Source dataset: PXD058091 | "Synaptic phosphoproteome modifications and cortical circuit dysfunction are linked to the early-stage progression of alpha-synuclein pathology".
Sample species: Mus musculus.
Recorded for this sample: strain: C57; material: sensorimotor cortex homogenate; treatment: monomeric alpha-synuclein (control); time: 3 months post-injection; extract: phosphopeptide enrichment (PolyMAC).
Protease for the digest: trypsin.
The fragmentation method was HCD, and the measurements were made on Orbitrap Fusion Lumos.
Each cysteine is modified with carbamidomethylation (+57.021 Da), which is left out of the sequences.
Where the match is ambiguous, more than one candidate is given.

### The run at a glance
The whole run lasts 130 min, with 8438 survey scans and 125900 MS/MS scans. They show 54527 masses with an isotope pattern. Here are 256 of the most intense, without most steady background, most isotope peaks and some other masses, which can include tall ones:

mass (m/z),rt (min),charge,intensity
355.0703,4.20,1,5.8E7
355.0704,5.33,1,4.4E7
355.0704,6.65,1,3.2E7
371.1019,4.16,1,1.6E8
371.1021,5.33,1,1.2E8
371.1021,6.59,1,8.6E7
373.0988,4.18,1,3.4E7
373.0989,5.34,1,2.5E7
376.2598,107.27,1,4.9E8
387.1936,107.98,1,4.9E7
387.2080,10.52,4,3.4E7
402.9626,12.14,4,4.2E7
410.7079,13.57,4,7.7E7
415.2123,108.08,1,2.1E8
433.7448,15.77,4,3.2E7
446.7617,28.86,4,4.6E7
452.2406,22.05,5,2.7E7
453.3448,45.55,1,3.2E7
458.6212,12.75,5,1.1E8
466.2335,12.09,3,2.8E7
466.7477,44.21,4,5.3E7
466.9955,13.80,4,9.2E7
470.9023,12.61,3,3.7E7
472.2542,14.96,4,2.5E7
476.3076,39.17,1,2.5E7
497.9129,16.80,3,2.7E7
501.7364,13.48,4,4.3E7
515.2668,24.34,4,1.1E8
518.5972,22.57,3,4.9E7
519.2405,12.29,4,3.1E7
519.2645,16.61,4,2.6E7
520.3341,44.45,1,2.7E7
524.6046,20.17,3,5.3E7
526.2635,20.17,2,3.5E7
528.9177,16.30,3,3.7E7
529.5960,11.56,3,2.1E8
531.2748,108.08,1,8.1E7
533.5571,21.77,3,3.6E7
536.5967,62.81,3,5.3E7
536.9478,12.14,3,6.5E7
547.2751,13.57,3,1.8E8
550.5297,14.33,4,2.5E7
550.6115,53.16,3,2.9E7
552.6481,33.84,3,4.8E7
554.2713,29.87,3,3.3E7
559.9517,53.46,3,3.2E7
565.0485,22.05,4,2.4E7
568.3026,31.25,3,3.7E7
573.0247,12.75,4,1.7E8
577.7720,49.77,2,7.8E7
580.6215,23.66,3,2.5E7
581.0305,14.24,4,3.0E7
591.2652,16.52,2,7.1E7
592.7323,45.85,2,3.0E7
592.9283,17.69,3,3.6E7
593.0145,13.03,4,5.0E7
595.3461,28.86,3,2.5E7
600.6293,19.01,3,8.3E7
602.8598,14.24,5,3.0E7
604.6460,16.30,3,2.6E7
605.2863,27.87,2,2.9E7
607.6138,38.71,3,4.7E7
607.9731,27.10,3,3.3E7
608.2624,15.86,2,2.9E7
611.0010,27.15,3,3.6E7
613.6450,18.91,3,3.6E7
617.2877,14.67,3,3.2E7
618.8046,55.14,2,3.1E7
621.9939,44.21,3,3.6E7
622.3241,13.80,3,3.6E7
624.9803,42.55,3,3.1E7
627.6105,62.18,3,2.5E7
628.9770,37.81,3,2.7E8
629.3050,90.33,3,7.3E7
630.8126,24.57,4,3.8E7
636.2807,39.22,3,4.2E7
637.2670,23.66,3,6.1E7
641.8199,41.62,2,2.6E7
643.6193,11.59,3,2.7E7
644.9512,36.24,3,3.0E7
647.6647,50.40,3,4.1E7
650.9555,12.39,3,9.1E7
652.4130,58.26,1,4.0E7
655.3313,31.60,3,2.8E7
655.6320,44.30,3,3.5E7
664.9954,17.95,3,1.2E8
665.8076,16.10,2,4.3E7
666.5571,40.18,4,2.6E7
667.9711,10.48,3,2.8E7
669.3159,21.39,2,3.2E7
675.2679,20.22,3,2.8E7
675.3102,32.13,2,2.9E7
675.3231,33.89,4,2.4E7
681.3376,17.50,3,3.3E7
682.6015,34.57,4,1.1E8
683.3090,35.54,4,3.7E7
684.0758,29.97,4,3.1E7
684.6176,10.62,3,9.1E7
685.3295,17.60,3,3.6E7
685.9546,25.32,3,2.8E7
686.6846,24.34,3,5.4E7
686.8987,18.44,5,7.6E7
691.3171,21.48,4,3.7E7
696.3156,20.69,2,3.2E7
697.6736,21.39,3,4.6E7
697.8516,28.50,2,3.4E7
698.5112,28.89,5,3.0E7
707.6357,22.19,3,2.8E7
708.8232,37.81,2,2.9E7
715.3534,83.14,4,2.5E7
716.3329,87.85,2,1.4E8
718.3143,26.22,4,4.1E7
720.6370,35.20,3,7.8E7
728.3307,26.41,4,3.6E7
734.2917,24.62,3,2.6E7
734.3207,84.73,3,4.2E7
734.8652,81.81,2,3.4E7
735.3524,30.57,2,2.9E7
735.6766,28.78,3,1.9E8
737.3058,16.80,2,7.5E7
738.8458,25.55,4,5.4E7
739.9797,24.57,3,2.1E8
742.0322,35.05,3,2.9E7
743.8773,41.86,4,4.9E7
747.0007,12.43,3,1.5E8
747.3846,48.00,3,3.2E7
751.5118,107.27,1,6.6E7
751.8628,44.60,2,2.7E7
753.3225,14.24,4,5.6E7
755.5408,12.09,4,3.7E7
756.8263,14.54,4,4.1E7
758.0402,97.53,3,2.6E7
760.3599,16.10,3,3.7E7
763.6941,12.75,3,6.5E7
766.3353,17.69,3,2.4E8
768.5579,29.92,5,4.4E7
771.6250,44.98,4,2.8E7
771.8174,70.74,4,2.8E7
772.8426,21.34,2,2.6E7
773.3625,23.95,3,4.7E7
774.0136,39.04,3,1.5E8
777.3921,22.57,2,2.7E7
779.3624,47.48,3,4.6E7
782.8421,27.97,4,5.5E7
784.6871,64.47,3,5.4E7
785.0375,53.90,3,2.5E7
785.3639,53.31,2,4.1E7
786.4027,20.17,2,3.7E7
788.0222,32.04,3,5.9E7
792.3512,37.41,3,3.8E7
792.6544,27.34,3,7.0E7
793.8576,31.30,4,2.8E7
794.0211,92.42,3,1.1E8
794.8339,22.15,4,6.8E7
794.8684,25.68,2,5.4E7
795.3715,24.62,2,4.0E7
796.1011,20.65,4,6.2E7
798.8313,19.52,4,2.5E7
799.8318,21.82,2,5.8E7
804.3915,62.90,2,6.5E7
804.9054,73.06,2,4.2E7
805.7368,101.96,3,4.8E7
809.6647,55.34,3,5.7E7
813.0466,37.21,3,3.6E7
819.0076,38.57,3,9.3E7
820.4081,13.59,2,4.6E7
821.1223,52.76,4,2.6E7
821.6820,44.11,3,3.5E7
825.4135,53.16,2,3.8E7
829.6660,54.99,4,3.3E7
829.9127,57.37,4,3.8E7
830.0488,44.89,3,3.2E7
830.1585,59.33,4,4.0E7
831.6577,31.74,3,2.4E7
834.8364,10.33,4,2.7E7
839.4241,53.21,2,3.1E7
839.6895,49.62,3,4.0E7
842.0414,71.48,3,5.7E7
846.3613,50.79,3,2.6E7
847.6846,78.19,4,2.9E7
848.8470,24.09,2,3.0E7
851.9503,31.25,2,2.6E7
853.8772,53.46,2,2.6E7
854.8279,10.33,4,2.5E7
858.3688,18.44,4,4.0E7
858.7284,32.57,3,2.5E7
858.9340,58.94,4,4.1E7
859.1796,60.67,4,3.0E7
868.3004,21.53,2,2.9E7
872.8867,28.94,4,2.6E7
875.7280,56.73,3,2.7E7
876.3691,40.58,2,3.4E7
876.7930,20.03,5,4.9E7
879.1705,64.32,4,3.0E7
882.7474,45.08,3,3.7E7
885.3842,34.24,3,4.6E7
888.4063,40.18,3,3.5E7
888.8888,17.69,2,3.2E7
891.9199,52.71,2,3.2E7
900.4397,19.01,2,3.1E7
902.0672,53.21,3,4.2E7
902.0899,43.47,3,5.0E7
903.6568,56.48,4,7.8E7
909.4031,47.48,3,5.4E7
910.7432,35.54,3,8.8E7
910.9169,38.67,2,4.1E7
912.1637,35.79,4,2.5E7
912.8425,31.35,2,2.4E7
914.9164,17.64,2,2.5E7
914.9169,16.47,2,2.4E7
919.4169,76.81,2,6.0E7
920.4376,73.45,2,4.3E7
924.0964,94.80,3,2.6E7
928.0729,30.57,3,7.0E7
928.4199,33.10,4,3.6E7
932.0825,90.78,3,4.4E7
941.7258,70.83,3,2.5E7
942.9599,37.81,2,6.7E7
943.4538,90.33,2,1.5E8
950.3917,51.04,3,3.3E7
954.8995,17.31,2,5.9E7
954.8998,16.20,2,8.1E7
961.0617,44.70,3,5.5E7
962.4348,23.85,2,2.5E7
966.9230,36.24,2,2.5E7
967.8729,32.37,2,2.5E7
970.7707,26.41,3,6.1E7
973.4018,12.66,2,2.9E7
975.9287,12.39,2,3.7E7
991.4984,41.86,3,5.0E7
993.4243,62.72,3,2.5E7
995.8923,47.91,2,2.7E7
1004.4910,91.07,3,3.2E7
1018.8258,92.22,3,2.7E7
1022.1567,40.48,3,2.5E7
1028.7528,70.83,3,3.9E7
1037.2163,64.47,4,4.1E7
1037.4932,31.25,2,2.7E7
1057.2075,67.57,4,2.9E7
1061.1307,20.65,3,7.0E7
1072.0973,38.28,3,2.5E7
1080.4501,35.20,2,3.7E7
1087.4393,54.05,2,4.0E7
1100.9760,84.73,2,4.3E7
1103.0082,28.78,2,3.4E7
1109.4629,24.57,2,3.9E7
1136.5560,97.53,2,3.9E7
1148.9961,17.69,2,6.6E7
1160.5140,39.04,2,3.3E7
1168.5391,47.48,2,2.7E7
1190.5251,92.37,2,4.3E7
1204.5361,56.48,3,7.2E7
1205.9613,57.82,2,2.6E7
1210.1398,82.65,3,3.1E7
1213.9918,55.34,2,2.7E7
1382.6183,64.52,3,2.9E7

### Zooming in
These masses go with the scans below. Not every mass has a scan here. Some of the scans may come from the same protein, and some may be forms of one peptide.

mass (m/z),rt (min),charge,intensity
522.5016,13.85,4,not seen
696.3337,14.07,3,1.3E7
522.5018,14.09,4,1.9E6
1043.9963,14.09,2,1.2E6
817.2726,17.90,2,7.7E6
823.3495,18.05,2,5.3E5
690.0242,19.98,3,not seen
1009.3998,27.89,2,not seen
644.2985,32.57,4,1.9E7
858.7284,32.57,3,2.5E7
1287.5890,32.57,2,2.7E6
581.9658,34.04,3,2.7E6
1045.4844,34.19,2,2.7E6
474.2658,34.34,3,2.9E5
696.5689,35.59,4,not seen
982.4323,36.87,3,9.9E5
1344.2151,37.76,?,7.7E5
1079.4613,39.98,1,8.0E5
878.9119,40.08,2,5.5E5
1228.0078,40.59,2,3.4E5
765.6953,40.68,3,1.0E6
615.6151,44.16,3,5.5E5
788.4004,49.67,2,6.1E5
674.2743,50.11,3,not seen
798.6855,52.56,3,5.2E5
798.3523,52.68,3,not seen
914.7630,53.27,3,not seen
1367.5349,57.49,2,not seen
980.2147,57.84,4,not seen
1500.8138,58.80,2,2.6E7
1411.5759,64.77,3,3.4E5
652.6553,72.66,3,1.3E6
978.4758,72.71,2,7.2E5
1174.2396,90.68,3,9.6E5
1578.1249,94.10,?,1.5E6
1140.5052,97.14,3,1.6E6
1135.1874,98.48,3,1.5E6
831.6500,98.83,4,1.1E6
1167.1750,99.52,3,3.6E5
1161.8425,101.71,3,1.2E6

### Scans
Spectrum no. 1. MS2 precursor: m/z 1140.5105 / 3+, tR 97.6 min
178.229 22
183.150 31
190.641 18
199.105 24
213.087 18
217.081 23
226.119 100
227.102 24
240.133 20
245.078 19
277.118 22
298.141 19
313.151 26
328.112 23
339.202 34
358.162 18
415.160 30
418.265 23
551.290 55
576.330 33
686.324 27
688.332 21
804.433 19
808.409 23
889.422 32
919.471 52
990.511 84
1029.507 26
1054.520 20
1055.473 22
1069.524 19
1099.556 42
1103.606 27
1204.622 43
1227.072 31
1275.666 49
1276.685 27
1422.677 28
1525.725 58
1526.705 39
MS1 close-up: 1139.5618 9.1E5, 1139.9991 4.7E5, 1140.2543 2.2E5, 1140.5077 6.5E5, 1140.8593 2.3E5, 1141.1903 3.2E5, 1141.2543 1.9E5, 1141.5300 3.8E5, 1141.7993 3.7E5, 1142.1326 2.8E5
Best match: HLSNVSS(ph)TGSIDM(ox)VDS(ph)PQLATLADEVSASLAK (very low) or HLSNVSSTGS(ph)IDM(ox)VDS(ph)PQLATLADEVSASLAK (very low) or HLSNVS(ph)STGSIDM(ox)VDS(ph)PQLATLADEVSASLAK (very low) or HLSNVSST(ph)GSIDM(ox)VDS(ph)PQLATLADEVSASLAK (very low)
Interpreted peaks, assuming the first: 339.20 is int(PQL), 418.27 is y4, 551.29 is b5, 576.33 is y6, 804.43 is y8, 808.41 is b8-H3PO4, 919.47 is y9, 990.51 is y10, 1103.61 is y11, 1204.62 is y12, 1275.67 is y13

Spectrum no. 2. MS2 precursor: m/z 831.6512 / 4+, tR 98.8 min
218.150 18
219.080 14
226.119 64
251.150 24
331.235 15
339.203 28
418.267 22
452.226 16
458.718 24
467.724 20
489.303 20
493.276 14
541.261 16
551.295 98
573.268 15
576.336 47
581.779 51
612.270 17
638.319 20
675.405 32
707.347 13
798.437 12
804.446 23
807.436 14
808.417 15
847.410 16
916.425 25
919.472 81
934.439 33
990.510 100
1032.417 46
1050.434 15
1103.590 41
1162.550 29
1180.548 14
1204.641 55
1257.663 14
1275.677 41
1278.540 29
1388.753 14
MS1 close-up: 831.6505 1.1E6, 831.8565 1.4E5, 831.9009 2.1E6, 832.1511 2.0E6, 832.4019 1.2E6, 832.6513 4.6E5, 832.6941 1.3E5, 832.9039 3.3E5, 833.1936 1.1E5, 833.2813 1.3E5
Best match: HLSNVSS(ph)TGSIDMVDSPQLATLADEVSASLAK (low) or HLSNVSST(ph)GSIDMVDSPQLATLADEVSASLAK (very low) or HLSNVS(ph)STGSIDMVDSPQLATLADEVSASLAK (very low) or HLSNVSSTGS(ph)IDMVDSPQLATLADEVSASLAK (very low)
Interpreted peaks, assuming the first: 218.15 is y2, 226.12 is int(PQ), 251.15 is b2, 331.24 is y3, 339.20 is int(PQL), 418.27 is y4, 452.23 is b4, 489.30 is y5, 551.30 is b5, 576.34 is y6, 638.32 is b6, 675.41 is y7, 707.35 is b7-H3PO4, 798.44 is y16-H2O^2, 804.45 is y8, 807.44 is y16^2, 919.47 is y9, 990.51 is y10, 1032.42 is b10-H2O, 1050.43 is b10, 1103.59 is y11, 1180.55 is b12-H3PO4, 1204.64 is y12, 1257.66 is y13-H2O, 1275.68 is y13, 1278.54 is b12, 1388.75 is y14

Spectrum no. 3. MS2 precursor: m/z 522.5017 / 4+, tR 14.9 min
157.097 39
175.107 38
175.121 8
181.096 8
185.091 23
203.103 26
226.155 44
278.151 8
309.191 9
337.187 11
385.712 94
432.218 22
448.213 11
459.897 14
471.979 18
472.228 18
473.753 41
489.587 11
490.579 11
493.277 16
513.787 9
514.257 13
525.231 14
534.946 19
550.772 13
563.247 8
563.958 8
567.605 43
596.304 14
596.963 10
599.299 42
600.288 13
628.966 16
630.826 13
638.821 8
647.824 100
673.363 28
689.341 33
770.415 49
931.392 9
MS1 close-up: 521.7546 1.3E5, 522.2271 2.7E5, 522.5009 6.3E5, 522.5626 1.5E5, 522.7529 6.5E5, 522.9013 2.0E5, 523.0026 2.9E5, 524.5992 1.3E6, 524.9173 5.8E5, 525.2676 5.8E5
Best match: TTPSPKT(ph)PPGSGEPPKSGER (fairly high) or TTPS(ph)PKTPPGSGEPPKSGER (very low)
Interpreted peaks, assuming the first: 175.11 is a2, 175.12 is y1, 181.10 is y3^2, 185.09 is b2-H2O, 203.10 is b2, 226.16 is int(PK), 337.19 is y6^2, 385.71 is y7^2, 432.22 is y13^3, 448.21 is y4, 471.98 is y18^4, 472.23 is y18^4+i, 473.75 is b10-H3PO4^2, 525.23 is int(PPGSGE), 550.77 is y11^2, 567.61 is y16^3, 596.30 is int(PPKSGE), 599.30 is y12^2, 628.97 is y18^3, 638.82 is y13-H2O^2, 647.82 is y13^2, 673.36 is y6, 689.34 is y14-H3PO4^2, 770.42 is y7

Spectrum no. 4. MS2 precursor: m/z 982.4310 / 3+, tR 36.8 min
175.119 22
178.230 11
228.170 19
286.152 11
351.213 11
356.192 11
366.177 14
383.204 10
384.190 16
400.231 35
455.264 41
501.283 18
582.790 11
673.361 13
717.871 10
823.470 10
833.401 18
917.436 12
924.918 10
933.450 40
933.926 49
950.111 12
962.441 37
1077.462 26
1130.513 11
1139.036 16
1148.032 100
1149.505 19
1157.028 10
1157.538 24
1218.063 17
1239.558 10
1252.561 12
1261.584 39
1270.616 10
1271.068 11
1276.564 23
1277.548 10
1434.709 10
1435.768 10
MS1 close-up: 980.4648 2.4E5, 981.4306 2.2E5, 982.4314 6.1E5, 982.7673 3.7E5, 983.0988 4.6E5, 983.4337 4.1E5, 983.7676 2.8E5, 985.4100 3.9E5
Best match: VKSGT(ph)PPRPGS(ph)VTNMQADECTATPQR (very low) or VKSGT(ph)PPRPGSVT(ph)NMQADECTATPQR (very low) or VKS(ph)GTPPRPGS(ph)VTNMQADECTATPQR (very low) or VKS(ph)GTPPRPGSVT(ph)NMQADECTATPQR (very low)
Interpreted peaks, assuming the first: 175.12 is y1, 228.17 is b2, 286.15 is y2-NH3, 351.21 is int(PPR), 383.20 is y3-NH3, 400.23 is y3, 455.26 is b5-H3PO4, 501.28 is y4, 673.36 is y6, 833.40 is y7, 962.44 is y8, 1077.46 is y9, 1148.03 is y21-H3PO4^2, 1276.56 is y11

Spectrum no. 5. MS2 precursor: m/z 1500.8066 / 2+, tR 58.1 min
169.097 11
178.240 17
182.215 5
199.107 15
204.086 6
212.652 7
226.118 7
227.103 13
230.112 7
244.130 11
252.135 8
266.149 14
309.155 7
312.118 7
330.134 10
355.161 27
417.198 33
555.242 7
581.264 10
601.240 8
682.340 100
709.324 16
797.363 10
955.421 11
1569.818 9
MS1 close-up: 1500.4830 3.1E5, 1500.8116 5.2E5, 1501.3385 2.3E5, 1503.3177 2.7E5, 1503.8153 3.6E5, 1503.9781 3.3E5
Best match: no confident match

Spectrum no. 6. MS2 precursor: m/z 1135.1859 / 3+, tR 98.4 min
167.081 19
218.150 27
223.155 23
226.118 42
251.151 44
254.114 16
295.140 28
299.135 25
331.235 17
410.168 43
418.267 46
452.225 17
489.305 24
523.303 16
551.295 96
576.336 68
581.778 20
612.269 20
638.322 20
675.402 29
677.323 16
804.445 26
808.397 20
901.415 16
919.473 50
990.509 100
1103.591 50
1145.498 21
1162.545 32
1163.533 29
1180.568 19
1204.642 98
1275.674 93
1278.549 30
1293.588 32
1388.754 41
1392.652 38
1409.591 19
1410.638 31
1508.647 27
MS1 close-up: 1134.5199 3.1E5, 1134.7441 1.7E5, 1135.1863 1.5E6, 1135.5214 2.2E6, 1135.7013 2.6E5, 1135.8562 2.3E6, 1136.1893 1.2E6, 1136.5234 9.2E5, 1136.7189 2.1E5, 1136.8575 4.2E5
Best match: HLSNVSS(ph)TGSIDMVDS(ph)PQLATLADEVSASLAK (low) or HLSNVSSTGS(ph)IDMVDS(ph)PQLATLADEVSASLAK (very low) or HLSNVSST(ph)GSIDMVDS(ph)PQLATLADEVSASLAK (very low) or HLSNVS(ph)STGSIDMVDS(ph)PQLATLADEVSASLAK (very low)
Interpreted peaks, assuming the first: 218.15 is y2, 223.16 is a2, 226.12 is int(PQ), 251.15 is b2, 331.24 is y3, 418.27 is y4, 452.23 is b4, 489.31 is y5, 523.30 is a5, 551.30 is b5, 576.34 is y6, 638.32 is b6, 675.40 is y7, 804.45 is y8, 808.40 is b8-H3PO4, 919.47 is y9, 990.51 is y10, 1103.59 is y11, 1145.50 is b11-H2O, 1180.57 is b12-H3PO4, 1204.64 is y12, 1275.67 is y13, 1278.55 is b12, 1388.75 is y14, 1409.59 is b13, 1508.65 is b14

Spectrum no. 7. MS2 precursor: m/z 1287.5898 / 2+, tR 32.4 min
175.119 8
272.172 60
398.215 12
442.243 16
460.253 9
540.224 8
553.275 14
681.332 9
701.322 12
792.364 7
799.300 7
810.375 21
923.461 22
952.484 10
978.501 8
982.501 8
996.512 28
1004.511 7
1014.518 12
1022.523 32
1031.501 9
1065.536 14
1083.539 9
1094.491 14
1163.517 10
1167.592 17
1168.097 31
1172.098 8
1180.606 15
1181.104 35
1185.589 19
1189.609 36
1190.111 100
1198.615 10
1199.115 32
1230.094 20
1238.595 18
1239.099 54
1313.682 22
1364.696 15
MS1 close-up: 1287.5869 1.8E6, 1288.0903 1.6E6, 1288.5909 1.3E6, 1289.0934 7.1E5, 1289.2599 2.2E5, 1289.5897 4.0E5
Best match: AKTDHGAEIVYKS(ph)PVVSGDTS(ph)PR (fairly high)
Interpreted peaks: 175.12 is y1, 272.17 is y2, 442.24 is y4-H3PO4, 540.22 is y4, 553.28 is b5, 681.33 is b7, 701.32 is y7-H3PO4, 792.36 is b8-H2O, 799.30 is y7, 810.38 is b8, 923.46 is b9, 996.51 is y10-H3PO4, 1004.51 is b10-H2O, 1022.52 is b10, 1094.49 is y10, 1163.52 is y11-H3PO4, 1167.59 is b11-H2O, 1185.59 is b11, 1238.60 is prec-H3PO4^2, 1313.68 is b12

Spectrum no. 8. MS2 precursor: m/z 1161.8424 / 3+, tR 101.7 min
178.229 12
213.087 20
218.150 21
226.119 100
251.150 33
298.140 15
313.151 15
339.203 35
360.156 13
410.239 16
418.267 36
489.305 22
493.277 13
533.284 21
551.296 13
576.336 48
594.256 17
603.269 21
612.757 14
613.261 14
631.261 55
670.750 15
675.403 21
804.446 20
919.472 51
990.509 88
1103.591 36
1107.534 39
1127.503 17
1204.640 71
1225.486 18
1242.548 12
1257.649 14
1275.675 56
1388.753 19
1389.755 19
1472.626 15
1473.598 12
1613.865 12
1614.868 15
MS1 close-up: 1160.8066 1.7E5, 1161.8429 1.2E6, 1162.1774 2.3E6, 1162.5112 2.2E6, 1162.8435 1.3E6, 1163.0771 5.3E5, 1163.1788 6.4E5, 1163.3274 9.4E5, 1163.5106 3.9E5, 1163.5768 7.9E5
Best match: HLS(ph)NVSS(ph)TGS(ph)IDMVDSPQLATLADEVSASLAK (very low) or HLS(ph)NVSST(ph)GS(ph)IDMVDSPQLATLADEVSASLAK (very low) or HLS(ph)NVS(ph)STGS(ph)IDMVDSPQLATLADEVSASLAK (very low) or HLS(ph)NVS(ph)S(ph)TGSIDMVDSPQLATLADEVSASLAK (very low)
Interpreted peaks, assuming the first: 218.15 is y2, 226.12 is int(PQ), 251.15 is b2, 313.15 is int(SPQ), 339.20 is int(PQL), 360.16 is int(IDM), 410.24 is int(PQLA), 418.27 is y4, 489.31 is y5, 533.28 is b5-H3PO4, 576.34 is y6, 603.27 is a5, 631.26 is b5, 670.75 is b12-H3PO4^2, 675.40 is y7, 804.45 is y8, 919.47 is y9, 990.51 is y10, 1103.59 is y11, 1204.64 is y12, 1275.68 is y13, 1388.75 is y14, 1389.76 is y14+i, 1613.87 is y16, 1614.87 is y16+i

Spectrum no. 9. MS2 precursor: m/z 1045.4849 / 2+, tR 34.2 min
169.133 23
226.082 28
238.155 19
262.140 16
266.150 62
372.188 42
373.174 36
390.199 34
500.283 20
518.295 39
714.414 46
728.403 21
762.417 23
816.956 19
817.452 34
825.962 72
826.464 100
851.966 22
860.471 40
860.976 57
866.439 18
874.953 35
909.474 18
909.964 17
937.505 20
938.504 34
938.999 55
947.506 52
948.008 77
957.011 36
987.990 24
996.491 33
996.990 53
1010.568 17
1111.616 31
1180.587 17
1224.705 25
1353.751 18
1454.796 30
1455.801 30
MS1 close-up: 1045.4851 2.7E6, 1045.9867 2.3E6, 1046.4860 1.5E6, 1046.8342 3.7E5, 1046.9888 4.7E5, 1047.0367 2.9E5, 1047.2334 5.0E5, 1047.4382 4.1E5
Best match: SSS(ph)PVTELTARS(ph)PVKQDK (medium) or S(ph)SSPVTELTARS(ph)PVKQDK (very low) or SS(ph)SPVTELTARS(ph)PVKQDK (very low)
Interpreted peaks, assuming the first: 262.14 is y2, 372.19 is y3-H2O, 373.17 is y3-NH3, 390.20 is y3, 500.28 is y4-H2O, 518.30 is y4, 714.41 is y6, 825.96 is y15-H3PO4^2, 826.46 is y15-H3PO4^2+i, 866.44 is y15-NH3^2, 874.95 is y15^2, 996.49 is prec-H3PO4^2, 996.99 is prec-H3PO4^2+i, 1010.57 is y9-H3PO4, 1111.62 is y10-H3PO4, 1224.71 is y11-H3PO4, 1353.75 is y12-H3PO4, 1454.80 is y13-H3PO4, 1455.80 is y13-H3PO4+i

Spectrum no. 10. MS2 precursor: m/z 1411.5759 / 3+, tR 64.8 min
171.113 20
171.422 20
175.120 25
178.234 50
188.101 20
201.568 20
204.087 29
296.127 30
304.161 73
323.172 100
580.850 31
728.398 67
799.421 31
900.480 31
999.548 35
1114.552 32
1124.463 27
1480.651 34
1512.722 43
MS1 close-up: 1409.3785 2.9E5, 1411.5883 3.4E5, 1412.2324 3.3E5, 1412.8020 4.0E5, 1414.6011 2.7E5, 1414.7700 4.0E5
Best match: ES(ph)PPQPPADDGAEEPGSETSDAKS(ph)T(ph)PTAEDVTAPLVDER (very low) or ES(ph)PPQPPADDGAEEPGSETSDAKST(ph)PT(ph)AEDVTAPLVDER (very low) or ES(ph)PPQPPADDGAEEPGS(ph)ETSDAKST(ph)PTAEDVTAPLVDER (very low) or ES(ph)PPQPPADDGAEEPGSETS(ph)DAKST(ph)PTAEDVTAPLVDER (very low)
Interpreted peaks, assuming the first: 175.12 is y1, 296.13 is b3-H3PO4, 304.16 is y2, 323.17 is int(PPQ), 728.40 is y6, 799.42 is y7, 900.48 is y8, 999.55 is y9

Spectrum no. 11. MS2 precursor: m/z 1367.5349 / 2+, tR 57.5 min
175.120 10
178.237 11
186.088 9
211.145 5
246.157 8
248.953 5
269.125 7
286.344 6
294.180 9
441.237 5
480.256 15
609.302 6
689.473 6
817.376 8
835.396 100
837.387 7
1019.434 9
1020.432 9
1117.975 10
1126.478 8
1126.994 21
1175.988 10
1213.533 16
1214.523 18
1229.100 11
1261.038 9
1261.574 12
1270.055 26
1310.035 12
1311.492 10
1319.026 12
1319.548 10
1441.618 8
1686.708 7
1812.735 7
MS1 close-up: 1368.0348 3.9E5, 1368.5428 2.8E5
Best match: GQT(ph)PLTEGSEDLDGHS(ph)DPEESFAR (medium) or GQTPLTEGS(ph)EDLDGHS(ph)DPEESFAR (very low) or GQTPLT(ph)EGSEDLDGHS(ph)DPEESFAR (very low)
Interpreted peaks, assuming the first: 175.12 is y1, 186.09 is b2, 211.15 is int(PL), 246.16 is y2, 269.13 is b3-H3PO4, 441.24 is int(PLTE), 480.26 is y4, 609.30 is y5, 835.40 is y7, 1213.53 is y11-H3PO4, 1311.49 is y11

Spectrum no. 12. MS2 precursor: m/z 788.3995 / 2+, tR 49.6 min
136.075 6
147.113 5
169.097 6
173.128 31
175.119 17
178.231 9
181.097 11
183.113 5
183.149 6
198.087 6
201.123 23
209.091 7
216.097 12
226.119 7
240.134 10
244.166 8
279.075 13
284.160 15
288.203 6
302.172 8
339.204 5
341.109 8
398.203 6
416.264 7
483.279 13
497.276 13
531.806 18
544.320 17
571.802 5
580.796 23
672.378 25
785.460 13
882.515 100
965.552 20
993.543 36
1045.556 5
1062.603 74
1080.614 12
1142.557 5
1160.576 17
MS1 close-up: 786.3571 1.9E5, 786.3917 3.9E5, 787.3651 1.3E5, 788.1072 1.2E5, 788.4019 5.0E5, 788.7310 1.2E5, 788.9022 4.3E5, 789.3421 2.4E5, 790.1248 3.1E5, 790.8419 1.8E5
Best match: SLTNPT(ph)PIQQQLR (high)
Interpreted peaks: 173.13 is a2, 175.12 is y1, 183.11 is b2-H2O, 198.09 is int(TN-H2O), 201.12 is b2, 216.10 is int(TN), 279.08 is int(PT(ph)), 284.16 is b3-H2O, 288.20 is y2, 302.17 is b3, 339.20 is int(PIQ), 398.20 is b4-H2O, 416.26 is y3, 483.28 is y8-H3PO4^2, 531.81 is y9-H3PO4^2, 544.32 is y4, 580.80 is y9^2, 672.38 is y5, 785.46 is y6, 882.52 is y7, 965.55 is y8-H3PO4, 1062.60 is y9-H3PO4, 1160.58 is y9

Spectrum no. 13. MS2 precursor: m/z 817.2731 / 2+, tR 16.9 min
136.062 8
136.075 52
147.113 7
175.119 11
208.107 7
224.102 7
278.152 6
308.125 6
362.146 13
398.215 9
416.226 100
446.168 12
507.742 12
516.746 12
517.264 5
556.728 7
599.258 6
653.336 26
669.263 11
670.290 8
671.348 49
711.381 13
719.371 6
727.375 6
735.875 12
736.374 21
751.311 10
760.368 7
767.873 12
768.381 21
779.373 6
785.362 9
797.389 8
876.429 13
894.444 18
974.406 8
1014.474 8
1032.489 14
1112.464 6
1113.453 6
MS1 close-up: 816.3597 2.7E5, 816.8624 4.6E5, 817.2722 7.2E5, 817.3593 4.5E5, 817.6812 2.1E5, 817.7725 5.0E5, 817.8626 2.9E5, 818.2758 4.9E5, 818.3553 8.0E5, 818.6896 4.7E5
Best match: SGYS(ph)S(ph)PGS(ph)PGTPGSR (medium) or SGYS(ph)S(ph)PGSPGT(ph)PGSR (very low)
Interpreted peaks, assuming the first: 136.08 is Imm-Y, 175.12 is y1, 308.13 is b3, 398.22 is y4-H2O, 416.23 is y4, 653.34 is y7-H2O, 671.35 is y7, 797.39 is y9-H3PO4, 894.44 is y10-H3PO4, 974.41 is y10-H2O

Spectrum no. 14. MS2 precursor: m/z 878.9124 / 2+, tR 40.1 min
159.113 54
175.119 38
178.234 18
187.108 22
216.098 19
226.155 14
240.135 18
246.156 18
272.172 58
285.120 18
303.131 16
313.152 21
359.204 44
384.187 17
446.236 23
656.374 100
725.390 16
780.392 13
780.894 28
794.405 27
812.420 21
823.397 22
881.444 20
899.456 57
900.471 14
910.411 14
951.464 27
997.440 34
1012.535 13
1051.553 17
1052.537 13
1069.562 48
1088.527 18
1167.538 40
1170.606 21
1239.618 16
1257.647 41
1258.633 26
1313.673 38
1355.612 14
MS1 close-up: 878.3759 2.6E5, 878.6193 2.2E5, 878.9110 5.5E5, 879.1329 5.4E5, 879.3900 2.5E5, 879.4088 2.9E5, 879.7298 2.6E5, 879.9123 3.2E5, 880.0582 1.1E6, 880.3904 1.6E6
Best match: SVSGASTGLSSS(ph)PLSSPR (fairly high)
Interpreted peaks: 159.11 is a2, 175.12 is y1, 187.11 is b2, 216.10 is int(SGA), 272.17 is y2, 303.13 is int(SGAS), 313.15 is b4-H2O, 359.20 is y3, 384.19 is b5-H2O, 446.24 is y4, 656.37 is y6, 725.39 is y7-H3PO4, 812.42 is y8-H3PO4, 899.46 is y9-H3PO4, 910.41 is y8, 997.44 is y9, 1012.54 is y10-H3PO4, 1069.56 is y11-H3PO4, 1167.54 is y11, 1170.61 is y12-H3PO4, 1257.65 is y13-H3PO4, 1355.61 is y13

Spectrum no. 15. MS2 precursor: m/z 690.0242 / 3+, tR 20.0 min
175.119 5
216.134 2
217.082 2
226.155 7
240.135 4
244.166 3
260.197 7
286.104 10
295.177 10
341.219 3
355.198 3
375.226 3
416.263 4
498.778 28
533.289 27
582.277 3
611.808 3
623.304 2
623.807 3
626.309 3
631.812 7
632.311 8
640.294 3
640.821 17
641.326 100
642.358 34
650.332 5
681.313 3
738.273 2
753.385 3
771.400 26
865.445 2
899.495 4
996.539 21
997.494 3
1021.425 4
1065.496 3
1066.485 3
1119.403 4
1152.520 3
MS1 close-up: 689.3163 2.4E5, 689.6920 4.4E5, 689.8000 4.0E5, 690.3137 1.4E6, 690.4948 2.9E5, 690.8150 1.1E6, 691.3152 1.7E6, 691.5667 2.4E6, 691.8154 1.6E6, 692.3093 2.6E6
Best match: IPAKTTPSPKT(ph)PPGSGEPPK isolated at M+1 (very low) or IPAKTTPS(ph)PKTPPGSGEPPK isolated at M+1 (very low)
Interpreted peaks, assuming the first: 226.16 is y2-H2O, 244.17 is y2, 341.22 is y3, 641.33 is b12-H2O^2, 650.33 is b12^2, 865.45 is y9

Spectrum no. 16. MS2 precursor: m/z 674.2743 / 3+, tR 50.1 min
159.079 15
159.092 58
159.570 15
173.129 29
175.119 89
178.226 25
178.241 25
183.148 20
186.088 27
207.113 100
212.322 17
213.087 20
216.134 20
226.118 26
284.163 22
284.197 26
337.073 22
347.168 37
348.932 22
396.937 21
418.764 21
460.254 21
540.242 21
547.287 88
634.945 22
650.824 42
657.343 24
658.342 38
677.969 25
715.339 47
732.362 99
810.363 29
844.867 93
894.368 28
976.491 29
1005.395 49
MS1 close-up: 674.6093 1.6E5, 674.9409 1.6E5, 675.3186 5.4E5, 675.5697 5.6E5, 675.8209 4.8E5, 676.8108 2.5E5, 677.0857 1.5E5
Best match: SFS(ph)EDREDGWGQSLGDR (fairly high) or S(ph)FSEDREDGWGQSLGDR (very low)
Interpreted peaks, assuming the first: 159.09 is Imm-W, 175.12 is y1, 186.09 is int(GQ), 207.11 is a2, 347.17 is y3, 460.25 is y4, 547.29 is y5, 657.34 is y6-H2O, 715.34 is y7-NH3, 732.36 is y7, 810.36 is y14^2, 844.87 is y15-H3PO4^2, 1005.40 is b9-H3PO4

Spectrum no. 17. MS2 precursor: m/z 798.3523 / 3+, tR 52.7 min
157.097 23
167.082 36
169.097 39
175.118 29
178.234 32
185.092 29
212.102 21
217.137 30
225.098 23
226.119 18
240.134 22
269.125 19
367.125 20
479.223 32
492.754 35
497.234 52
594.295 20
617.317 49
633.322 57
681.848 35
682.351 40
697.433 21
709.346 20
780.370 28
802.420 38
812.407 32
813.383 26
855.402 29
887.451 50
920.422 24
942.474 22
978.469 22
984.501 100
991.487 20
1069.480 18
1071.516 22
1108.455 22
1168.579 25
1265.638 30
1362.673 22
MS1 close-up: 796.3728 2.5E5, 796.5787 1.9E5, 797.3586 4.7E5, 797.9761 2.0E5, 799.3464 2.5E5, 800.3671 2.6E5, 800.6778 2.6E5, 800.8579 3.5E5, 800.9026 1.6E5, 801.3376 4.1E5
Best match: ASPTGT(ph)PGTT(ph)PPPSPGGGVGGAAWR (very low) or AS(ph)PTGTPGTT(ph)PPPSPGGGVGGAAWR (very low) or ASPTGT(ph)PGT(ph)TPPPSPGGGVGGAAWR (very low) or AS(ph)PTGTPGT(ph)TPPPSPGGGVGGAAWR (very low)
Interpreted peaks, assuming the first: 157.10 is int(GV), 167.08 is int(SP-H2O), 175.12 is y1, 185.09 is int(SP), 212.10 is int(PGG), 269.13 is int(PGGG), 492.75 is y11^2, 497.23 is b6-H3PO4, 594.30 is b7-H3PO4, 617.32 is y6, 633.32 is y14^2, 681.85 is y15^2, 682.35 is y15^2+i, 887.45 is y10, 984.50 is y11, 1071.52 is y12, 1168.58 is y13, 1265.64 is y14, 1362.67 is y15

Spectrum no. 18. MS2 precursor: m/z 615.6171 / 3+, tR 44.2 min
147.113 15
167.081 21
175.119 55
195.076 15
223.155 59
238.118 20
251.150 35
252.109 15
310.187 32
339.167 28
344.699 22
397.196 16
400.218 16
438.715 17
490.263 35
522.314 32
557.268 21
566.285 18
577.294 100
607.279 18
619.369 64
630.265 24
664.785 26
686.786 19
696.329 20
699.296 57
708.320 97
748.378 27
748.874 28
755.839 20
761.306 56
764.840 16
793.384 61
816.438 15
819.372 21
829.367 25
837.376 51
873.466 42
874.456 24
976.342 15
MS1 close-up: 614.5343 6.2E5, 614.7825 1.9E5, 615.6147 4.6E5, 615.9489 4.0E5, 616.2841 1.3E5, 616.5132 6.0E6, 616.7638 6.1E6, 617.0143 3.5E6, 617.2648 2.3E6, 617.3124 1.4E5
Best match: HNASYGMLGQS(ph)PPLHR (high)
Interpreted peaks: 175.12 is y1, 252.11 is b2, 310.19 is y5^2, 344.70 is y6-H3PO4^2, 522.31 is y4, 619.37 is y5, 630.27 is b6, 748.38 is y14-H3PO4^2, 748.87 is y14-H3PO4^2+i, 761.31 is b7, 816.44 is y7-H3PO4, 873.47 is y8-H3PO4

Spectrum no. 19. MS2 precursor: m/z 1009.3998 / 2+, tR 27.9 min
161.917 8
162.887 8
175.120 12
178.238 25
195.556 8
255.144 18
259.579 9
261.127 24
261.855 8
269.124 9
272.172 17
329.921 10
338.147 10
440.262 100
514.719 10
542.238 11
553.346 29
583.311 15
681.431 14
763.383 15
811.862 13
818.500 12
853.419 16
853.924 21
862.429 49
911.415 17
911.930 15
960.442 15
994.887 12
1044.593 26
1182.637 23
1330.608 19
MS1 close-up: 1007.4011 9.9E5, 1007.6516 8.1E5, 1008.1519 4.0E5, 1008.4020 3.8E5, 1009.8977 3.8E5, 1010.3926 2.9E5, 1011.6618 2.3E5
Best match: AQS(ph)GT(ph)DSS(ph)PEHKIPAPR (low) or AQS(ph)GTDS(ph)S(ph)PEHKIPAPR (very low) or AQSGT(ph)DS(ph)S(ph)PEHKIPAPR (very low) or AQS(ph)GT(ph)DS(ph)SPEHKIPAPR (very low)
Interpreted peaks, assuming the first: 175.12 is y1, 255.14 is y2-NH3, 269.12 is b3-H3PO4, 272.17 is y2, 440.26 is y4, 553.35 is y5, 818.50 is y7, 1044.59 is y9

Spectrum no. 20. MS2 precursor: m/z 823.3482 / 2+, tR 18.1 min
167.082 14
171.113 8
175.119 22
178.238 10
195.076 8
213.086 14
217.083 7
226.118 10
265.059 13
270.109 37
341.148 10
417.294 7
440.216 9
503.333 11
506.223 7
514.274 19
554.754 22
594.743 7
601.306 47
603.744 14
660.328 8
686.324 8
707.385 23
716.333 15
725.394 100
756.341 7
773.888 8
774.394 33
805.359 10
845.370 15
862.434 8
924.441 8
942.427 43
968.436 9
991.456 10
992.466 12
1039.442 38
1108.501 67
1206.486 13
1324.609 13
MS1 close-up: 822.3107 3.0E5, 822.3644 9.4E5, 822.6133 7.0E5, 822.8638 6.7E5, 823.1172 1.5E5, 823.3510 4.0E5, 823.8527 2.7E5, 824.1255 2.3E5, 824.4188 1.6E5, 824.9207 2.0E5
Best match: VAGPDPS(ph)PEDSPNQR (high)
Interpreted peaks: 171.11 is b2, 175.12 is y1, 213.09 is int(PD), 226.12 is int(AGP), 265.06 is int(PS(ph)), 270.11 is int(GPD), 341.15 is int(AGPD), 440.22 is b5, 506.22 is y9-H3PO4^2, 514.27 is y4, 554.75 is y10-H3PO4^2, 594.74 is y10-H2O^2, 601.31 is y5, 603.74 is y10^2, 716.33 is y6, 845.37 is y7, 942.43 is y8, 1108.50 is y10-H3PO4, 1206.49 is y10

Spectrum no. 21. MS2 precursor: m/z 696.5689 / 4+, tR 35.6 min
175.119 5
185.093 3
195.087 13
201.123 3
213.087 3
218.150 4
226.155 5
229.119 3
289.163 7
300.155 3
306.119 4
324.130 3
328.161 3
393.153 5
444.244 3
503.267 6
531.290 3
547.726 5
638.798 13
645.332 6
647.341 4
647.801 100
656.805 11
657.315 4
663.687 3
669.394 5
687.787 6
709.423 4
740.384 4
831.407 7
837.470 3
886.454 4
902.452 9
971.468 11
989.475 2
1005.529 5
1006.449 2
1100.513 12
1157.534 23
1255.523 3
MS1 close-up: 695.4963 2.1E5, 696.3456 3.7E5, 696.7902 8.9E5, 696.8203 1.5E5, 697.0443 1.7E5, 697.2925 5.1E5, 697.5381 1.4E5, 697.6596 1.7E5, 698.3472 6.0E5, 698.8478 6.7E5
Best match: AQQVAEQQSQQEQGGT(ph)PPAPHSPFR (low) or AQQVAEQQS(ph)QQEQGGTPPAPHSPFR (very low)
Interpreted peaks, assuming the first: 175.12 is y1, 328.16 is b3, 503.27 is y9^2, 740.38 is y6, 1005.53 is y9

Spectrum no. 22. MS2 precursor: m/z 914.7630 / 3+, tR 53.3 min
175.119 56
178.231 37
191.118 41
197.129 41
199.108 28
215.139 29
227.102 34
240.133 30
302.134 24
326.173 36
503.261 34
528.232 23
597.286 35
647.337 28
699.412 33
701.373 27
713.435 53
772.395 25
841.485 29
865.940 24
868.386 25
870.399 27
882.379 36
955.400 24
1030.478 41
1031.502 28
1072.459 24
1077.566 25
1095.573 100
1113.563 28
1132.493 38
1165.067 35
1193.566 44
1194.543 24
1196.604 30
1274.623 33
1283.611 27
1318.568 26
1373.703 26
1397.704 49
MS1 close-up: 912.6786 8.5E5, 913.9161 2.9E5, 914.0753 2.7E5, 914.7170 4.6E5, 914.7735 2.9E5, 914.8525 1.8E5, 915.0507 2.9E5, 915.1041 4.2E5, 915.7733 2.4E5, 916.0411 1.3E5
Best match: KM(ox)QVPTAEEMSSLTPESS(ph)PELAKR (medium) or KM(ox)QVPTAEEMSSLTPES(ph)SPELAKR (very low)
Interpreted peaks, assuming the first: 175.12 is y1, 302.13 is int(TAE), 503.26 is b4, 528.23 is int(PTAEE), 597.29 is y10^2, 701.37 is b6, 713.44 is y6, 772.40 is b7, 1030.48 is b9, 1095.57 is y10-H3PO4, 1193.57 is y10, 1196.60 is y11-H3PO4, 1318.57 is b12-NH3

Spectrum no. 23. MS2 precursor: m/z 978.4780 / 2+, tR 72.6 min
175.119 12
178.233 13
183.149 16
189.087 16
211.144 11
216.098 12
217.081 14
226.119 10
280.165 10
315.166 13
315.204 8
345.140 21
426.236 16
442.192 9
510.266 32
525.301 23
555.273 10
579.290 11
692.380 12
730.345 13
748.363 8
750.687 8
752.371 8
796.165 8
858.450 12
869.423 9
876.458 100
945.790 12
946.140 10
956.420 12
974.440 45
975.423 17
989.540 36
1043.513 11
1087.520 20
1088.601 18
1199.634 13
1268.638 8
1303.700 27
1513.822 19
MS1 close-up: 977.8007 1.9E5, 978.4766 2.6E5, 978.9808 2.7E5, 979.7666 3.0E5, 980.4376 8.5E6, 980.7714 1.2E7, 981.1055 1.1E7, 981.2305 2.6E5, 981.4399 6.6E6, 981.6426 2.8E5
Best match: SEQPLSQVLPSLS(ph)PEHK (high)
Interpreted peaks: 183.15 is int(PL-CO), 189.09 is a2, 211.14 is int(PL), 216.10 is int(SQ), 217.08 is b2, 226.12 is int(QP), 315.17 is int(SQV), 345.14 is b3, 426.24 is int(QPLS), 442.19 is b4, 510.27 is y4, 525.30 is int(PLSQV), 555.27 is b5, 579.29 is y5-H3PO4, 692.38 is y6-H3PO4, 869.42 is b8, 876.46 is y8-H3PO4, 956.42 is y8-H2O, 974.44 is y8, 989.54 is y9-H3PO4, 1087.52 is y9, 1088.60 is y10-H3PO4, 1303.70 is y12-H3PO4, 1513.82 is y14-H3PO4

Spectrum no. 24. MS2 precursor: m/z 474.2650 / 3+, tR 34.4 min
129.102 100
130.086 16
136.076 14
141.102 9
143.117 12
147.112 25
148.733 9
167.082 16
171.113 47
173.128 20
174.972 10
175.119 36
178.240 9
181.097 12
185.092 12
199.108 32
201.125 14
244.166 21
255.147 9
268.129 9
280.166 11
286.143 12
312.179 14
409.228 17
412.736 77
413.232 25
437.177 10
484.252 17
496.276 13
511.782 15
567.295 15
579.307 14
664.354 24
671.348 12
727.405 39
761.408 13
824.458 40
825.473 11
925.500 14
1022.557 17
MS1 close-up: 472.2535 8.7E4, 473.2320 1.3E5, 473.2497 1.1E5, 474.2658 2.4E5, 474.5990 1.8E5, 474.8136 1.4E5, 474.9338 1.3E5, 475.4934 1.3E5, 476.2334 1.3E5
Best match: TPSLPTPPTREPK (high)
Interpreted peaks: 129.10 is y1-H2O, 130.09 is y1-NH3, 147.11 is y1, 167.08 is int(PS-H2O), 171.11 is a2, 173.13 is int(SL-CO), 181.10 is b2-H2O, 185.09 is int(PS), 199.11 is b2, 201.13 is int(SL), 244.17 is y2, 268.13 is b3-H2O, 286.14 is b3, 412.74 is y7^2, 484.25 is int(PTRE), 496.28 is b5, 511.78 is y9^2, 579.31 is b6-H2O, 727.41 is y6, 824.46 is y7, 925.50 is y8, 1022.56 is y9

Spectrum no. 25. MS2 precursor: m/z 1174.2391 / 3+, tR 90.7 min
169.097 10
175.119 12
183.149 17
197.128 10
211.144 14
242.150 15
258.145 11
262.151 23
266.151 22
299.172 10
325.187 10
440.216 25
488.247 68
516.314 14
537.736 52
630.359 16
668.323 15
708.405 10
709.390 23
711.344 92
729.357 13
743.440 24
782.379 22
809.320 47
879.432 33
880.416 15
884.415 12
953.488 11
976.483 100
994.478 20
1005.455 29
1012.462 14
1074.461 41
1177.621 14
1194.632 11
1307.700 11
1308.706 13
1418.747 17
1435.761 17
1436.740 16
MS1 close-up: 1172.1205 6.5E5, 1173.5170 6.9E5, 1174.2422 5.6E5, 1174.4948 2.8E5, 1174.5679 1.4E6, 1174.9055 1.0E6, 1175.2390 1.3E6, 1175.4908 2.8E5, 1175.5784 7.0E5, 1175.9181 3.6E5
Best match: QLGLAKDPLEEIQPLNDLDESQPPAPGS(ph)PESR (fairly high)
Interpreted peaks: 169.10 is int(PA), 175.12 is y1, 183.15 is int(PL-CO), 211.14 is int(PL), 242.15 is b2, 262.15 is y2, 266.15 is int(PPA), 299.17 is b3, 325.19 is int(PLN), 440.22 is y9-H3PO4^2, 488.25 is y4, 537.74 is y10^2, 668.32 is int(PLNDLD), 708.41 is b7-H2O, 709.39 is b7-NH3, 711.34 is y7-H3PO4, 782.38 is y8-H3PO4, 809.32 is y7, 879.43 is y9-H3PO4, 976.48 is y10-H3PO4, 994.48 is y19-H3PO4^2, 1074.46 is y10, 1177.62 is b11-NH3, 1194.63 is b11, 1418.75 is b13-NH3, 1435.76 is b13

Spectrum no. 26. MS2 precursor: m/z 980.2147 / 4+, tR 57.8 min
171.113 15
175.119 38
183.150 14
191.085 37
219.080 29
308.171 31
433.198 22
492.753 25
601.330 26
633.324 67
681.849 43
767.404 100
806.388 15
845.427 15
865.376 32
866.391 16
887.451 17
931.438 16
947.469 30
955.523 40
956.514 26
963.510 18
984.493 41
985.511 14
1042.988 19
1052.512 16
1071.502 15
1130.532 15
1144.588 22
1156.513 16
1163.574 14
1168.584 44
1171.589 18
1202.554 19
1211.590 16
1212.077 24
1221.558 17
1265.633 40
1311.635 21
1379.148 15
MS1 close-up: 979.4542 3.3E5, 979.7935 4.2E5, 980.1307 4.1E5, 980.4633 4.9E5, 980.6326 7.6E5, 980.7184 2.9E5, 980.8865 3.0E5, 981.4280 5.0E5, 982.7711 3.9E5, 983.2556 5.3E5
Best match: no peptide assigned

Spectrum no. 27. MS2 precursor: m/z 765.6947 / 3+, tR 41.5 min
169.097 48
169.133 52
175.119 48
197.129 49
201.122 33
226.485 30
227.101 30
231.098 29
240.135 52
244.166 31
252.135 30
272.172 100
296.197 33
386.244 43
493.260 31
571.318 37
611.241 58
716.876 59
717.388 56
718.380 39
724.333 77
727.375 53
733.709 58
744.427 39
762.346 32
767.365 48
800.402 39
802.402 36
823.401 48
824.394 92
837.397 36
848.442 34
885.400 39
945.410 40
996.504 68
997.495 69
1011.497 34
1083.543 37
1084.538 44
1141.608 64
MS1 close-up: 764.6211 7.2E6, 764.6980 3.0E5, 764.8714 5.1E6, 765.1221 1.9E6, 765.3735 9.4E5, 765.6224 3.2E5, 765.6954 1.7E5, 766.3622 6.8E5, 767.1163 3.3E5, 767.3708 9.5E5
Best match: TDHGAEIVYKSPVVSGDTS(ph)PR (low) or TDHGAEIVYKSPVVS(ph)GDTSPR (very low) or TDHGAEIVYKSPVVSGDT(ph)SPR (very low)
Interpreted peaks, assuming the first: 175.12 is y1, 272.17 is y2, 296.20 is int(PVV), 611.24 is b6, 724.33 is b7, 800.40 is y8-H3PO4, 823.40 is b8, 996.50 is y10-H3PO4, 1083.54 is y11-H3PO4, 1084.54 is y11-H3PO4+i

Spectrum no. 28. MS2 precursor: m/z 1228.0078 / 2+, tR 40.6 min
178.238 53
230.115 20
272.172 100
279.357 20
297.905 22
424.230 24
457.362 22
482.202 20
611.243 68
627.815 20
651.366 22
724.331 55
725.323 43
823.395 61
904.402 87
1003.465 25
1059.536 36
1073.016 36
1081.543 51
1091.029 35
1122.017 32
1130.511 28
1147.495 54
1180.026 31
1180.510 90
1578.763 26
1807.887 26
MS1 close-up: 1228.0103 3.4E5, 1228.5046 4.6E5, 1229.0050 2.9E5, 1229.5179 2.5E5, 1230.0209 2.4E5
Best match: TDHGAEIVYKS(ph)PVVS(ph)GDTS(ph)PR (low) or TDHGAEIVYKS(ph)PVVSGDT(ph)S(ph)PR (very low) or TDHGAEIVY(ph)KS(ph)PVVSGDTS(ph)PR (very low)
Interpreted peaks, assuming the first: 272.17 is y2, 482.20 is b5, 611.24 is b6, 724.33 is b7, 823.40 is b8

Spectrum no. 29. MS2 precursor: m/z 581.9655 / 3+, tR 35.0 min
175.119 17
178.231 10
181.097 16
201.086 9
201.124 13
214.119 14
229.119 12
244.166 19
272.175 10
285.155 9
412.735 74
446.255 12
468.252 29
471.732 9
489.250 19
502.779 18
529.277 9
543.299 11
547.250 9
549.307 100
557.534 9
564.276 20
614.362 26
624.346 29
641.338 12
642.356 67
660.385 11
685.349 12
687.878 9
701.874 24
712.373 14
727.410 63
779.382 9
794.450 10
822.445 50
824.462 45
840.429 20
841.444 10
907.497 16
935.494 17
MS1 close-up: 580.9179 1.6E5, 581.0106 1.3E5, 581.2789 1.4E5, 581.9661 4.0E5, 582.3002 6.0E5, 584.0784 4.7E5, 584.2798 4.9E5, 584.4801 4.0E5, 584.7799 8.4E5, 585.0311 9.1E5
Against scan 24, this peptide measures about 323.10 Da heavier. Shared peaks include that scan's y2, y6, y7 and y7^2.
Best match: SRTPSLPT(ph)PPTREPK (fairly high)
Interpreted peaks: 201.12 is int(SL), 244.17 is y2, 412.74 is y7^2, 502.78 is y9-H3PO4^2, 529.28 is b5, 549.31 is prec-H3PO4^3, 614.36 is a6, 624.35 is b6-H2O, 642.36 is b6, 701.87 is b13-H3PO4^2, 727.41 is y6, 822.45 is b8-H3PO4, 824.46 is y7, 907.50 is y8-H3PO4

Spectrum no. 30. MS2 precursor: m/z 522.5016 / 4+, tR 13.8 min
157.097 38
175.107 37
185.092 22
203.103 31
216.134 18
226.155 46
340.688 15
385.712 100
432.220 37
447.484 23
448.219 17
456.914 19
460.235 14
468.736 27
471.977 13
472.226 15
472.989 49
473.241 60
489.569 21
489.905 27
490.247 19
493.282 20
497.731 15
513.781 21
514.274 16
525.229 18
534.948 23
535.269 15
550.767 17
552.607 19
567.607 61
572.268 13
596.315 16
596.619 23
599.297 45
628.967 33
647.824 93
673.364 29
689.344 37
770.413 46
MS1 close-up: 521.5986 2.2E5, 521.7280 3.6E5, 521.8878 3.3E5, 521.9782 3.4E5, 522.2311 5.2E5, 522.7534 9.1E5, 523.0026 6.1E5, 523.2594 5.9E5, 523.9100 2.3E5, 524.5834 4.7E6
The same precursor as scan 3. Shared peaks include that scan's y7^2, y11^2, y12^2, y13^2, y13^3, y16^3, y18^3 and y18^4.
Best match: TTPSPKT(ph)PPGSGEPPKSGER (medium) or TTPS(ph)PKTPPGSGEPPKSGER (very low)
Interpreted peaks, assuming the first: 175.11 is a2, 185.09 is b2-H2O, 203.10 is b2, 216.13 is int(KS), 226.16 is int(PK), 385.71 is y7^2, 432.22 is y13^3, 448.22 is y4, 471.98 is y18^4, 472.23 is y18^4+i, 525.23 is int(PPGSGE), 550.77 is y11^2, 567.61 is y16^3, 596.62 is y17^3, 599.30 is y12^2, 628.97 is y18^3, 647.82 is y13^2, 673.36 is y6, 689.34 is y14-H3PO4^2, 770.41 is y7

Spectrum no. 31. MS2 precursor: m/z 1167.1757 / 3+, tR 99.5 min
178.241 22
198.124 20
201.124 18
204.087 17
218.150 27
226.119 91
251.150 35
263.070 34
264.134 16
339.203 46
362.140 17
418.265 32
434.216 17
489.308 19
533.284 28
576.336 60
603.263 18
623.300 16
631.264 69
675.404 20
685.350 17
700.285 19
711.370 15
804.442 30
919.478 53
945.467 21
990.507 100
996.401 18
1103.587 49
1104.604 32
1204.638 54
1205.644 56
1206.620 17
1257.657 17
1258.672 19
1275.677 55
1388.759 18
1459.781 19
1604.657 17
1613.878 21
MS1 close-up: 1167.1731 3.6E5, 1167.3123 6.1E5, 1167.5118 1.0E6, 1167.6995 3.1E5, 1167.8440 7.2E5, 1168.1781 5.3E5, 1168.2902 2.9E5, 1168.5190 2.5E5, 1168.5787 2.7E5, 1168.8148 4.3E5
Best match: HLS(ph)NVSSTGS(ph)IDM(ox)VDS(ph)PQLATLADEVSASLAK (very low) or HLS(ph)NVS(ph)STGSIDM(ox)VDS(ph)PQLATLADEVSASLAK (very low) or HLS(ph)NVSS(ph)TGSIDM(ox)VDS(ph)PQLATLADEVSASLAK (very low) or HLS(ph)NVSST(ph)GSIDM(ox)VDS(ph)PQLATLADEVSASLAK (very low)
Interpreted peaks, assuming the first: 198.12 is int(PQ-CO), 201.12 is y2-NH3, 218.15 is y2, 226.12 is int(PQ), 251.15 is b2, 263.07 is int(DM(ox)), 339.20 is int(PQL), 362.14 is int(DM(ox)V), 418.27 is y4, 434.22 is b4-H3PO4, 489.31 is y5, 533.28 is b5-H3PO4, 576.34 is y6, 603.26 is a5, 631.26 is b5, 675.40 is y7, 700.29 is b6-H2O, 804.44 is y8, 919.48 is y9, 990.51 is y10, 1103.59 is y11, 1204.64 is y12, 1205.64 is y12+i, 1257.66 is y13-H2O, 1258.67 is y13-NH3, 1275.68 is y13, 1388.76 is y14, 1613.88 is y16

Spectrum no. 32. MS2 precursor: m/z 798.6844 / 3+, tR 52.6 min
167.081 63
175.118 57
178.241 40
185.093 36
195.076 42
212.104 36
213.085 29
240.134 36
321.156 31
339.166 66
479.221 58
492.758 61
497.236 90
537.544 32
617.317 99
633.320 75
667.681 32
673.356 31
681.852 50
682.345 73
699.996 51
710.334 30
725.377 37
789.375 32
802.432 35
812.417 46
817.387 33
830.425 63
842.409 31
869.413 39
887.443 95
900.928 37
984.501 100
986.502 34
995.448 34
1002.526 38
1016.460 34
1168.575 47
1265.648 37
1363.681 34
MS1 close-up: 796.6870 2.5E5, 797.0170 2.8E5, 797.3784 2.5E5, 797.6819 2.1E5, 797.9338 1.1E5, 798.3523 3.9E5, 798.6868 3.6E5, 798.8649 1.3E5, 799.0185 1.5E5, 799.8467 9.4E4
Best match: AS(ph)PTGTPGTT(ph)PPPSPGGGVGGAAWR isolated at M+1 (very low) or ASPTGT(ph)PGTT(ph)PPPSPGGGVGGAAWR isolated at M+1 (very low) or AS(ph)PTGTPGT(ph)TPPPSPGGGVGGAAWR isolated at M+1 (very low) or ASPTGT(ph)PGT(ph)TPPPSPGGGVGGAAWR isolated at M+1 (very low)
Interpreted peaks, assuming the first: 167.08 is int(PS-H2O), 175.12 is y1, 185.09 is int(PS), 212.10 is int(PGG), 339.17 is b4-H3PO4, 492.76 is y11^2, 497.24 is b6-H3PO4, 617.32 is y6, 633.32 is y14^2, 681.85 is y15^2, 830.43 is y9, 887.44 is y10, 984.50 is y11, 1168.58 is y13, 1265.65 is y14

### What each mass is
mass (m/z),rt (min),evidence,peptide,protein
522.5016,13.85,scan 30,TTPSPKT(ph)PPGSGEPPKSGER (site uncertain),Mapt
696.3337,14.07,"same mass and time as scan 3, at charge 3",TTPSPKT(ph)PPGSGEPPKSGER (site uncertain),Mapt
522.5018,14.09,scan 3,TTPSPKT(ph)PPGSGEPPKSGER (site uncertain),Mapt
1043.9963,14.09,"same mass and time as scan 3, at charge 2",TTPSPKT(ph)PPGSGEPPKSGER (site uncertain),Mapt
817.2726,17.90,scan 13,SGYS(ph)S(ph)PGS(ph)PGTPGSR (uncertain),"Mapt, if the peptide is right"
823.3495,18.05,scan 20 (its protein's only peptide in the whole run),VAGPDPS(ph)PEDSPNQR,Sowahb (rests on one peptide)
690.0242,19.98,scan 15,IPAKTTPSPKT(ph)PPGSGEPPK isolated at M+1 (only a guess),"Mapt, if the peptide is right"
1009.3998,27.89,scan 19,AQS(ph)GT(ph)DSS(ph)PEHKIPAPR (site uncertain),Srrm2
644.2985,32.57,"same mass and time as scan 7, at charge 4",AKTDHGAEIVYKS(ph)PVVSGDTS(ph)PR,Mapt
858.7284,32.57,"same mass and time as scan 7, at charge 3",AKTDHGAEIVYKS(ph)PVVSGDTS(ph)PR,Mapt
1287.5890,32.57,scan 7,AKTDHGAEIVYKS(ph)PVVSGDTS(ph)PR,Mapt
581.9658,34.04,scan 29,SRTPSLPT(ph)PPTREPK,Mapt
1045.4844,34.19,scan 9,SSS(ph)PVTELTARS(ph)PVKQDK (site uncertain),Srrm2
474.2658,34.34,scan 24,TPSLPTPPTREPK,Mapt
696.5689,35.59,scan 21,AQQVAEQQSQQEQGGT(ph)PPAPHSPFR (only a guess),"Arhgap33, if the peptide is right"
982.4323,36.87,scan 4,VKSGT(ph)PPRPGS(ph)VTNMQADECTATPQR (site uncertain),Srrm2
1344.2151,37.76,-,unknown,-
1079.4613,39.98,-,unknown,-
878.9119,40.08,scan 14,SVSGASTGLSSS(ph)PLSSPR,Brsk1
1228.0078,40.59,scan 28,TDHGAEIVYKS(ph)PVVS(ph)GDTS(ph)PR (only a guess),"Mapt, if the peptide is right"
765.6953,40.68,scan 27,TDHGAEIVYKSPVVSGDTS(ph)PR (site uncertain),Mapt
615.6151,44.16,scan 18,HNASYGMLGQS(ph)PPLHR,Arhgap33
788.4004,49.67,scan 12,SLTNPT(ph)PIQQQLR,Rasal2
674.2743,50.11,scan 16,SFS(ph)EDREDGWGQSLGDR (site uncertain),Mast3
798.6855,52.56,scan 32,AS(ph)PTGTPGTT(ph)PPPSPGGGVGGAAWR isolated at M+1 (only a guess),"Brsk1, if the peptide is right"
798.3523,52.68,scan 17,ASPTGT(ph)PGTT(ph)PPPSPGGGVGGAAWR (only a guess),"Brsk1, if the peptide is right"
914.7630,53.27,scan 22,KM(ox)QVPTAEEMSSLTPESS(ph)PELAKR (site uncertain),Brsk1
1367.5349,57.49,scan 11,GQT(ph)PLTEGSEDLDGHS(ph)DPEESFAR (site uncertain),Retreg3
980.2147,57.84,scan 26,unknown,-
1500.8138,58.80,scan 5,unknown,-
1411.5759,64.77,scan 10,ES(ph)PPQPPADDGAEEPGSETSDAKS(ph)T(ph)PTAEDVTAPLVDER (only a guess),"Mapt, if the peptide is right"
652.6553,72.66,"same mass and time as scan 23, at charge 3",SEQPLSQVLPSLS(ph)PEHK,Srrm2
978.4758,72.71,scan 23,SEQPLSQVLPSLS(ph)PEHK,Srrm2
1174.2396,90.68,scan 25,QLGLAKDPLEEIQPLNDLDESQPPAPGS(ph)PESR,Mast3
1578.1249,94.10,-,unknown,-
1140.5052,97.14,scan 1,HLSNVSS(ph)TGSIDM(ox)VDS(ph)PQLATLADEVSASLAK (only a guess),"Mapt, if the peptide is right"
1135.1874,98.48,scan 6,HLSNVSS(ph)TGSIDMVDS(ph)PQLATLADEVSASLAK (site uncertain),Mapt
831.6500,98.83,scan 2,HLSNVSS(ph)TGSIDMVDSPQLATLADEVSASLAK (site uncertain),Mapt
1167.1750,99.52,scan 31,HLS(ph)NVSSTGS(ph)IDM(ox)VDS(ph)PQLATLADEVSASLAK (only a guess),"Mapt, if the peptide is right"
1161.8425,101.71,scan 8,HLS(ph)NVSS(ph)TGS(ph)IDMVDSPQLATLADEVSASLAK (only a guess),"Mapt, if the peptide is right"

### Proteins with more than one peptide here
- Scans 2, 3, 6, 7, 24, 27, 29 and 30: 6 peptides of Microtubule-associated protein tau (Mapt, P10637). These scans cover residues 467-486, 502-516 and 676-730 of its 733 residues. Scans 1, 8, 10, 13, 15, 28 and 31 may belong here too.
- Scans 4, 9, 19 and 23: 4 peptides of Serine/arginine repetitive matrix protein 2 (Srrm2, Q8BTI8). These scans cover residues 819-844, 1066-1083, 1204-1220 and 1570-1586 of its 2703 residues.
- Scans 14 and 22: 2 peptides of Serine/threonine-protein kinase BRSK1 (Brsk1, Q5RJI5). These scans cover residues 432-449 and 570-593 of its 778 residues. Scans 17 and 32 may belong here too.
- Scans 16 and 25: 2 peptides of Microtubule-associated serine/threonine-protein kinase 3 (Mast3, Q3U214). These scans cover residues 343-374 and 748-764 of its 1321 residues.